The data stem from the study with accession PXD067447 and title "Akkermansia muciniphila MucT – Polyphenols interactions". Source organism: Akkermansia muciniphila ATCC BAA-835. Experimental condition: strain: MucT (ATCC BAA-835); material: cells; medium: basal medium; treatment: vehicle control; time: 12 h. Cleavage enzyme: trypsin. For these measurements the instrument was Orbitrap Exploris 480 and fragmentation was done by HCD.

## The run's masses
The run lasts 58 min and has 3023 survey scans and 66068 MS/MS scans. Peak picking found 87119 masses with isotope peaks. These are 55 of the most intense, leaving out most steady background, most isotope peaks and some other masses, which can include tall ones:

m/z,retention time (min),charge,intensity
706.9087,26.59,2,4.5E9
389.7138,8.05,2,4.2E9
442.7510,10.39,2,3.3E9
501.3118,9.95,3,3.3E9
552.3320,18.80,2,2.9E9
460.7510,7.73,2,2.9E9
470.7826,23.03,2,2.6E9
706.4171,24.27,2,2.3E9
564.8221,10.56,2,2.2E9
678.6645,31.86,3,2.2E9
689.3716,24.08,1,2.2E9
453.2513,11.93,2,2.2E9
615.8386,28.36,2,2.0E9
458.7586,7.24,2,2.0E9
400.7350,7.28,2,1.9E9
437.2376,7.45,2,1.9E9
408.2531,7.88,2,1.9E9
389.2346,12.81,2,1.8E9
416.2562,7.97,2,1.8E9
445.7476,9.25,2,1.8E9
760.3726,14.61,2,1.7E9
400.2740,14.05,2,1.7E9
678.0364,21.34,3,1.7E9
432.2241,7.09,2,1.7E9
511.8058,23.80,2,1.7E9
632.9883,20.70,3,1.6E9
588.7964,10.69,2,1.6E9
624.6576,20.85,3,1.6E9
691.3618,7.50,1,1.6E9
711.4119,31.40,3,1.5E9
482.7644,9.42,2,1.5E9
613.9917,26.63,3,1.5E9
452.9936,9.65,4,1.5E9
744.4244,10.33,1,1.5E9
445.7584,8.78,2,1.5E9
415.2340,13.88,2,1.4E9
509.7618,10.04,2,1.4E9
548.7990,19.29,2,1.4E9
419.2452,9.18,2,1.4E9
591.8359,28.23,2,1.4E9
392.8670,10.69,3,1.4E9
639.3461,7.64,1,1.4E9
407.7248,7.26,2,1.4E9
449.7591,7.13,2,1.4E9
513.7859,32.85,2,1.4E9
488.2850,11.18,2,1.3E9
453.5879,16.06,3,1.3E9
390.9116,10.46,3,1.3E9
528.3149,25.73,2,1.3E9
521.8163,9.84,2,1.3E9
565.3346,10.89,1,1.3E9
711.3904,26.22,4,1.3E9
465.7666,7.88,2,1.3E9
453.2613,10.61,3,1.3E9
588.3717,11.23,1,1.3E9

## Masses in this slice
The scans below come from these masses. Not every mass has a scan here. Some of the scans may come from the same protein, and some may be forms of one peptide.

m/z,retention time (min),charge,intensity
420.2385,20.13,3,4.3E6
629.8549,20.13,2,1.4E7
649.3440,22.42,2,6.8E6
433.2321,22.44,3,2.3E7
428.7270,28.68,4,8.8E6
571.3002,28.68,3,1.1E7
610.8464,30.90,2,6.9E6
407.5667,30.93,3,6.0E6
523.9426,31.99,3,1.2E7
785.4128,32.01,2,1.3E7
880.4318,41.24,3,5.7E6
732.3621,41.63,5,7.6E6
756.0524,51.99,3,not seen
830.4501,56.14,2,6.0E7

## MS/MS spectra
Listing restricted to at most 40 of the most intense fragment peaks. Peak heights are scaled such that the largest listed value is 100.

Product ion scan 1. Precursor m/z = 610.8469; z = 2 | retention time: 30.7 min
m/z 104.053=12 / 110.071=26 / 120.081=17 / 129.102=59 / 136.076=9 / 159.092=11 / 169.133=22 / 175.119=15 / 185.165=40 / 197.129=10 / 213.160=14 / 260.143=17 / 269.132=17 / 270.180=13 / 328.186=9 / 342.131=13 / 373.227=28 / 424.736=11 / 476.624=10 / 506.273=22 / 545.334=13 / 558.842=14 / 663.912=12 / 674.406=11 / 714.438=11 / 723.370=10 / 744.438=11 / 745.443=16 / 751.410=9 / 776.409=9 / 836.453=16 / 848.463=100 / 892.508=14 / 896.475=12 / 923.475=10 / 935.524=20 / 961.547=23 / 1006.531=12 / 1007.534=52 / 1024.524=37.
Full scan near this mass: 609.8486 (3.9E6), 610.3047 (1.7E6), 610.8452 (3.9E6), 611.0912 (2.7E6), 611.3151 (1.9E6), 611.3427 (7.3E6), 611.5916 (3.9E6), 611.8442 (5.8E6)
Peaks accounted for: {"175.119": "y1 +R", "751.410": "y7", "848.463": "y8 +P", "424.736": "y8 2+", "961.547": "y9 +L", "260.143": "b2 +MK", "373.227": "b3 +L", "104.053": "imm M", "120.081": "imm F"}
Shortlist:
1) MKLPSFITAGR, near certain

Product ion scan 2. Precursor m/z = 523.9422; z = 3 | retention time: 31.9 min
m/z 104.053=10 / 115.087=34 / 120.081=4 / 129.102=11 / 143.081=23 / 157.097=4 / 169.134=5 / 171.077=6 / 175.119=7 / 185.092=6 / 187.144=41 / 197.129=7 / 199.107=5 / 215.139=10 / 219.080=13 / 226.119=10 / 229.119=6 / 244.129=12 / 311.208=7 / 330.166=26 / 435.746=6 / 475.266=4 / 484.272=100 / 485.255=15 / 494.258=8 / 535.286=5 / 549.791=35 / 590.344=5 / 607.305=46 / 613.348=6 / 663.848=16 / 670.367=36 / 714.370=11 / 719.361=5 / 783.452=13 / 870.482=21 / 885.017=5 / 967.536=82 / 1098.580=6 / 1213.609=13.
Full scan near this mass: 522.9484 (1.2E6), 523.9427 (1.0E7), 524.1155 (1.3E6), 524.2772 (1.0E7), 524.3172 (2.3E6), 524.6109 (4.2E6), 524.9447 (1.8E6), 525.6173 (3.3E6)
Peaks accounted for: {"175.119": "y1 +R", "485.255": "y3 +FY", "613.348": "y4 +K", "670.367": "y5 +G", "783.452": "y6 +L", "870.482": "y7 +S", "435.746": "y7 2+", "967.536": "y8 +P", "484.272": "y8 2+", "1098.580": "y9 +M", "549.791": "y9 2+", "1213.609": "y10 +D", "607.305": "y10 2+", "663.848": "y11 2+ +L", "714.370": "y12 2+ +T", "143.081": "b2 +AA", "244.129": "b3 +T", "475.266": "y8-H2O 2+", "226.119": "b3-H2O", "115.087": "a2", "157.097": "int. PS-CO", "185.092": "int. PS", "187.144": "int. TL-CO", "197.129": "int. TL-H2O", "215.139": "int. TL", "229.119": "int. LD", "330.166": "int. TLD", "104.053": "imm M", "120.081": "imm F"}
Shortlist:
1) AATLDMPSLGKFYR, near certain

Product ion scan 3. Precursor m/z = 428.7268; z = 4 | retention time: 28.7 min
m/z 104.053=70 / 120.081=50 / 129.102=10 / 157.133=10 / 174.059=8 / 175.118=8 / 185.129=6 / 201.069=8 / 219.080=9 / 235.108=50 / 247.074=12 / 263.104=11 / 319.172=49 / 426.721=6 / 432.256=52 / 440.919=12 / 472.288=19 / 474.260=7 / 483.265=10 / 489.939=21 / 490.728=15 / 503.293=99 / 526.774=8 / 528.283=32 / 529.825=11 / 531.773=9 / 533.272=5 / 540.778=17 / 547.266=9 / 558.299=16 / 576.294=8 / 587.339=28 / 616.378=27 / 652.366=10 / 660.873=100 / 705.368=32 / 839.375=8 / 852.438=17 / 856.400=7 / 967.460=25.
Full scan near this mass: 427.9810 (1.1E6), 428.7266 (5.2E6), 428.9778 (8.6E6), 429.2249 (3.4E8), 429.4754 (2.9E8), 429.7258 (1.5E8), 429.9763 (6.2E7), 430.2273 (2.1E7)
Peaks accounted for: {"175.118": "y1 +R", "472.288": "y4 +PLS", "490.728": "b7 2+", "547.266": "b8 2+ +L", "120.081": "imm F"}
Shortlist:
1) HSFRHEWLFPLSR, very likely
Likely also present: MDFFDRTGKIAIGSR/4 at m/z 429.23, with b2 247.074, y3 319.172, y4 432.256, y5 503.293, y6 616.378

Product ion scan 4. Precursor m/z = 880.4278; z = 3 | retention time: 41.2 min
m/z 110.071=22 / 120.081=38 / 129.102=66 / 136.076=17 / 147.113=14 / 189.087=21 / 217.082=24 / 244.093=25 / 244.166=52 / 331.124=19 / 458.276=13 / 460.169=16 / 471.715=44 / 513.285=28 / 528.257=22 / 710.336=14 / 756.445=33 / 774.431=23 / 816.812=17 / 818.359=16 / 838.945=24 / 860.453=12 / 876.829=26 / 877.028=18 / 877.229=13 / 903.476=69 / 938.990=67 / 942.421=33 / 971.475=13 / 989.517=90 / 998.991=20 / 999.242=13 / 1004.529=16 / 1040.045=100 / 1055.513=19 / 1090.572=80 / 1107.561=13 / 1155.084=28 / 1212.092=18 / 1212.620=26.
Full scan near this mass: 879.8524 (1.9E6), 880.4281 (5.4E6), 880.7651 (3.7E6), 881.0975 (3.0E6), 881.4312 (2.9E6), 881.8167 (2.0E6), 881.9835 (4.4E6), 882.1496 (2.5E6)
Peaks accounted for: {"147.113": "y1 +K", "244.166": "y2 +P", "756.445": "y7", "1107.561": "y10 +CFT", "942.421": "b7", "471.715": "b7 2+", "1055.513": "b8 +I", "528.257": "b8 2+", "818.359": "b13 2+", "129.102": "y1-H2O", "710.336": "y13-H2O 2+", "971.475": "y17-H2O 2+", "331.124": "int. TDN", "513.285": "int. PGKMV", "110.071": "imm H", "120.081": "imm F"}
Shortlist:
1) EARHWFDIFTDNCFTPGKMVPK, very likely
2) SENETTTAEETAVTTLARFEVPSR, long shot
Another sequence also explains some of the peaks.

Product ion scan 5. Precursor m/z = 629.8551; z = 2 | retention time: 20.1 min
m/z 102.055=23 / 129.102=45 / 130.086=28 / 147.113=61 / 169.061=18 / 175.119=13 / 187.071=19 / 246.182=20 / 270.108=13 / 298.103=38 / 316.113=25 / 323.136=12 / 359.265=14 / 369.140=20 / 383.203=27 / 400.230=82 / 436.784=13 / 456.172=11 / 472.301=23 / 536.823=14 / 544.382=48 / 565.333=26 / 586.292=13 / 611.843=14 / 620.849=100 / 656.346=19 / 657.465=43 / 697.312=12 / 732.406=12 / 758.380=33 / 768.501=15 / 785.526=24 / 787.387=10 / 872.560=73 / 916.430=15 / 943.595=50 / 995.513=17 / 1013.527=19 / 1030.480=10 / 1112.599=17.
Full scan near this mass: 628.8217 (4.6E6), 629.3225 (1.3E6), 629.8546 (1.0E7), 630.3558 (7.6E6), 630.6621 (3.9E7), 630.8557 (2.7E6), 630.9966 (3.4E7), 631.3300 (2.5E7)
Peaks accounted for: {"147.113": "y1 +K", "246.182": "y2 +V", "359.265": "y3 +L", "544.382": "y5 +GK", "657.465": "y6 +L", "785.526": "y7 +Q", "872.560": "y8 +S", "436.784": "y8 2+", "943.595": "y9 +A", "472.301": "y9 2+", "536.823": "y10 2+ +E", "565.333": "y11 2+ +G", "187.071": "b2 +EG", "316.113": "b3 +E", "1013.527": "b10", "1112.599": "b11 +V", "129.102": "y1-H2O", "130.086": "y1-NH3", "768.501": "y7-NH3", "169.061": "b2-H2O", "298.103": "b3-H2O", "369.140": "b4-H2O", "456.172": "b5-H2O", "697.312": "b7-H2O", "995.513": "b10-H2O", "102.055": "a1", "620.849": "prec-H2O 2+"}
Shortlist:
1) EGEASQLGKLVK, near certain
Likely also present: RGQISNMENKANACILK/3 at m/z 630.66, with b6 656.346, y7 732.406, b7 787.387, b8 916.430, b9 1030.480

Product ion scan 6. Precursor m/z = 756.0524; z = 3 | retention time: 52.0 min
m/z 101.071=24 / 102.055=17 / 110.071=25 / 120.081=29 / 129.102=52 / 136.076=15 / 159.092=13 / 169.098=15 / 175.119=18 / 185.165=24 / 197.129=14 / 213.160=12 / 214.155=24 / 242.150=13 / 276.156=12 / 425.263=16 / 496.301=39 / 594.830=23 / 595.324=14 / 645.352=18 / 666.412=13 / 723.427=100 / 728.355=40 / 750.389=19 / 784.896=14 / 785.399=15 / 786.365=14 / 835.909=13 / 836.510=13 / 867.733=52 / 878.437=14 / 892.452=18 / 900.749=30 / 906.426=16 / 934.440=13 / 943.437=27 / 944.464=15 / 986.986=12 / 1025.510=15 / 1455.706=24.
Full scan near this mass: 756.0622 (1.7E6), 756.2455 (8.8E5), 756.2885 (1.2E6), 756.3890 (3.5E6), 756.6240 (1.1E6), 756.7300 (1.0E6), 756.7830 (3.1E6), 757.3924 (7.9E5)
Peaks accounted for: {"276.156": "y2 +EK", "878.437": "y7", "1025.510": "y8 +F", "1455.706": "y11 +PFW", "728.355": "y11 2+", "784.896": "y12 2+ +L", "242.150": "b2 +QL", "129.102": "y1-H2O", "101.071": "a1", "214.155": "a2", "750.389": "prec-NH3 3+", "102.055": "imm E", "120.081": "imm F", "136.076": "imm Y", "159.092": "imm W", "785.399": "y12 2+ isotope"}
Shortlist:
1) QLLEDVLPFWFPRAYDEK, very likely

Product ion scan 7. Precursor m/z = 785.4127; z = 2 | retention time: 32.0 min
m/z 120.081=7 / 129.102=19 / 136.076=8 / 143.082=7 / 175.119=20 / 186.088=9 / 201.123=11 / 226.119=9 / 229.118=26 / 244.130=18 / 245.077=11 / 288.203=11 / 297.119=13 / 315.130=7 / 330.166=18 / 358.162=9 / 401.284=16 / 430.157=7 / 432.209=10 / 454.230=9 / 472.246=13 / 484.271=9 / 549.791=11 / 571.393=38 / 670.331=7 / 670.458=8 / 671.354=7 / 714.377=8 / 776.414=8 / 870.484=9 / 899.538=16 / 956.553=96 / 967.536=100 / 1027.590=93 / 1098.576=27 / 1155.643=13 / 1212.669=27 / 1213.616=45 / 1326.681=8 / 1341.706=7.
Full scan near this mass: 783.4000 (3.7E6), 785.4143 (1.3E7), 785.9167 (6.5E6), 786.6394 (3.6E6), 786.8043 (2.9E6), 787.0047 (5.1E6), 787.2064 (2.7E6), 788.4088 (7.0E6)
The same neutral mass as scan 2, in a different charge state and at about the same time. Shared peaks include that scan's b3, y1, y7, y8, y8 2+, y9, y9 2+ and y12 2+.
Peaks accounted for: {"175.119": "y1 +R", "870.484": "y7", "967.536": "y8 +P", "484.271": "y8 2+", "1098.576": "y9 +M", "549.791": "y9 2+", "1326.681": "y11 +LD", "714.377": "y12 2+ +T", "143.082": "b2 +AA", "244.130": "b3 +T", "226.119": "b3-H2O", "454.230": "b5-H2O", "330.166": "int. TLD", "120.081": "imm F", "136.076": "imm Y"}
Shortlist:
1) AATLDMPSLGKFYR, near certain

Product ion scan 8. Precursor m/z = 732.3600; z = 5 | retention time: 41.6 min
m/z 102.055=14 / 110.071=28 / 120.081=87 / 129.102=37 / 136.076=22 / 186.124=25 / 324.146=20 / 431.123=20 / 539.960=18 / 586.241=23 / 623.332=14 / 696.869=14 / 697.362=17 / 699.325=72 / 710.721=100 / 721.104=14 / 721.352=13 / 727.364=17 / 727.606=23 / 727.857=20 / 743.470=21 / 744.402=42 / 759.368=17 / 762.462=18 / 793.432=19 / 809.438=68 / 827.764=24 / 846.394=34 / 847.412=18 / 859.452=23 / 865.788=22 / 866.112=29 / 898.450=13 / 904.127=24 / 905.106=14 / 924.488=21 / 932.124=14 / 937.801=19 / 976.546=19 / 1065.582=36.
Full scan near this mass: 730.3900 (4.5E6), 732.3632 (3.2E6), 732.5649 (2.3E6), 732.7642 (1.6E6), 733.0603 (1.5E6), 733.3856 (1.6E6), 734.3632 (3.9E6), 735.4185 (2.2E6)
Peaks accounted for: {"623.332": "y12 2+", "696.869": "y13 2+ +F", "809.438": "y15 2+ +PK", "539.960": "y15 3+", "924.488": "y17 2+ +MV", "1065.582": "y20 2+ +PGK", "710.721": "y20 3+", "744.402": "y21 3+ +T", "793.432": "y22 3+ +F", "827.764": "y23 3+ +C", "866.112": "y24 3+ +N[+0.9840]", "324.146": "b2 +HW", "586.241": "b4 +FD", "699.325": "b5 +I", "846.394": "b6 +F", "186.124": "int. GK", "102.055": "imm E", "110.071": "imm H", "120.081": "imm F"}
Shortlist:
1) HWFDIFTDN[+0.9840]CFTPGKMVPKFTGERPTTGLGTR, likely
2) HWFDIFTDNCFTPGKMVPKFTGERPTTGLGTR as its M+1 isotope, long shot
The 1 Da shift has two readings: isotope or deamidation.

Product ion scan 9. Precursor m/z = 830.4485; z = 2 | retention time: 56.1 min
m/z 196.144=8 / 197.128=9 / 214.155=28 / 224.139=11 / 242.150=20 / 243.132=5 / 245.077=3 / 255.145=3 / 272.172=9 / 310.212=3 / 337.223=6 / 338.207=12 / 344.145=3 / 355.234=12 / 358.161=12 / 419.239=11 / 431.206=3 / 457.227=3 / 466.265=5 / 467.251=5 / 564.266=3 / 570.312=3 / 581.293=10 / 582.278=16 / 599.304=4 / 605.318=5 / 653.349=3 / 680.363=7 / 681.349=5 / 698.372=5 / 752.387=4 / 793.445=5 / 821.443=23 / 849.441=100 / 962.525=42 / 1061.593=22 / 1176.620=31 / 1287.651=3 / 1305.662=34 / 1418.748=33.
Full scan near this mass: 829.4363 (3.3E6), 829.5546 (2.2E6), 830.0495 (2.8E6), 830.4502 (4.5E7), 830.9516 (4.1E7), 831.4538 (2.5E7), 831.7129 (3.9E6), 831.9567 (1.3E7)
Peaks accounted for: {"272.172": "y2 +PR", "419.239": "y3 +F", "605.318": "y4 +W", "752.387": "y5 +F", "849.441": "y6 +P", "962.525": "y7 +L", "1061.593": "y8 +V", "1176.620": "y9 +D", "1305.662": "y10 +E", "1418.748": "y11 +L", "242.150": "b2 +QL", "355.234": "b3 +L", "599.304": "b5 +ED", "698.372": "b6 +V", "255.145": "y2-NH3", "1287.651": "y10-H2O", "224.139": "b2-H2O", "337.223": "b3-H2O", "338.207": "b3-NH3", "466.265": "b4-H2O", "467.251": "b4-NH3", "581.293": "b5-H2O", "582.278": "b5-NH3", "680.363": "b6-H2O", "681.349": "b6-NH3", "793.445": "b7-H2O", "214.155": "a2", "821.443": "prec-H2O 2+", "243.132": "int. LE", "245.077": "int. ED", "310.212": "int. VLP", "344.145": "int. EDV", "358.161": "int. LED", "431.206": "int. PFW", "457.227": "int. LEDV"}
Shortlist:
1) QLLEDVLPFWFPR, near certain

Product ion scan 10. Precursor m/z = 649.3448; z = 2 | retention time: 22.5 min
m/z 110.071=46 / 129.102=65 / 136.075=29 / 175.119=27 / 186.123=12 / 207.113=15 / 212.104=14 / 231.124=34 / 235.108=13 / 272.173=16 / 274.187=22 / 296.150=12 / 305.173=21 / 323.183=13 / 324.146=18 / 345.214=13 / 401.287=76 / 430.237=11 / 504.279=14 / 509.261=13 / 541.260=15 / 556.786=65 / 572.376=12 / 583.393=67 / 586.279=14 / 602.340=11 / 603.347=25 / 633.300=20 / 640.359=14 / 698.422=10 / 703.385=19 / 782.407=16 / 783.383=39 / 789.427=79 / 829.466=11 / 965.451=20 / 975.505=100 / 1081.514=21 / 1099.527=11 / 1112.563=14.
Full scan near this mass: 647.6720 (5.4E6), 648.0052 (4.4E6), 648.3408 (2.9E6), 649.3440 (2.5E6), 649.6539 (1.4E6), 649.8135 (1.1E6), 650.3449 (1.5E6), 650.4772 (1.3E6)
Peaks accounted for: {"175.119": "y1 +R", "274.187": "y2 +V", "504.279": "y4 +TE", "603.347": "y5 +V", "789.427": "y6 +W", "975.505": "y7 +W", "1112.563": "y8 +H", "556.786": "y8 2+", "186.123": "b2 +GK", "323.183": "b3 +H", "509.261": "b4 +W", "305.173": "b3-H2O", "296.150": "int. HW-CO", "324.146": "int. HW", "110.071": "imm H"}
Shortlist:
1) GKHWWVTEVR, near certain

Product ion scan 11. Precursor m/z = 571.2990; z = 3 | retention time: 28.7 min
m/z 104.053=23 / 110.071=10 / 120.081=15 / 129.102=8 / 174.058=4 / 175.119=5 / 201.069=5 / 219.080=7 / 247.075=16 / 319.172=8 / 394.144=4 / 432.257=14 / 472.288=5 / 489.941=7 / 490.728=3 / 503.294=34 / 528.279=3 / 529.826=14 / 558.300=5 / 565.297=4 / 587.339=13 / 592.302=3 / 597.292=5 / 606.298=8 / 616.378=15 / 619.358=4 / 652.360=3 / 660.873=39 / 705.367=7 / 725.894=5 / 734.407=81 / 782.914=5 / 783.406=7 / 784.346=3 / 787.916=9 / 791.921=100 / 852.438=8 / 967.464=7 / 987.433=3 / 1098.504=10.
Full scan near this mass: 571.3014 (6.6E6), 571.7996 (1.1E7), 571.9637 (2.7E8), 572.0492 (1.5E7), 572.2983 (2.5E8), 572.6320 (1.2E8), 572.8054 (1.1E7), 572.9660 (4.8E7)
The same neutral mass as scan 3, in a different charge state and at about the same time. Shared peaks include that scan's b7 2+, y1 and y4.
Peaks accounted for: {"175.119": "y1 +R", "472.288": "y4 +PLS", "619.358": "y5 +F", "787.916": "y12 2+", "490.728": "b7 2+", "565.297": "prec-H2O 3+", "110.071": "imm H", "120.081": "imm F"}
Shortlist:
1) HSFRHEWLFPLSR, very likely
Likely also present: MDFFDRTGKIAIGSR/3 at m/z 571.96, with b2 247.075, y3 319.172, b3 394.144, y4 432.257, y5 503.294, y6 616.378, b9 1098.504

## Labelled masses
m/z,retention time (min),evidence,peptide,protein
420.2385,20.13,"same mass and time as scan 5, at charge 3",EGEASQLGKLVK,LPS biosynthesis protein-like protein (B2UML2)
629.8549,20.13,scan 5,EGEASQLGKLVK,LPS biosynthesis protein-like protein (B2UML2)
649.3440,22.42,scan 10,GKHWWVTEVR,LPS biosynthesis protein-like protein (B2UML2)
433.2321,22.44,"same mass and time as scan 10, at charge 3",GKHWWVTEVR,LPS biosynthesis protein-like protein (B2UML2)
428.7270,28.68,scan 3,HSFRHEWLFPLSR,LPS biosynthesis protein-like protein (B2UML2)
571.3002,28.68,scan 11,HSFRHEWLFPLSR,LPS biosynthesis protein-like protein (B2UML2)
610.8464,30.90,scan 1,MKLPSFITAGR,LPS biosynthesis protein-like protein (B2UML2)
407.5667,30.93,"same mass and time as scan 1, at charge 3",MKLPSFITAGR,LPS biosynthesis protein-like protein (B2UML2)
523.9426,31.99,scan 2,AATLDMPSLGKFYR,N-acylglucosamine 2-epimerase (B2UNP4)
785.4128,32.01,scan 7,AATLDMPSLGKFYR,N-acylglucosamine 2-epimerase (B2UNP4)
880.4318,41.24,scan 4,EARHWFDIFTDNCFTPGKMVPK,N-acylglucosamine 2-epimerase (B2UNP4)
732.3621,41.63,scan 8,HWFDIFTDN[+0.9840]CFTPGKMVPKFTGERPTTGLGTR (uncertain),N-acylglucosamine 2-epimerase (B2UNP4)
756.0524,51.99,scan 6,QLLEDVLPFWFPRAYDEK,N-acylglucosamine 2-epimerase (B2UNP4)
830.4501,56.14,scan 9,QLLEDVLPFWFPR,N-acylglucosamine 2-epimerase (B2UNP4)

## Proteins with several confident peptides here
- Scans 1, 3, 5, 10 and 11: 4 peptides of LPS biosynthesis protein-like protein (Amuc_1750, B2UML2). These scans cover residues 1-11, 18-27, 60-71 and 264-276 of its 338 residues.
- Scans 2, 4, 6, 7, 8 and 9: 5 peptides of N-acylglucosamine 2-epimerase (Amuc_1947, B2UNP4). These scans cover residues 2-15, 17-34 and 143-177 of its 393 residues.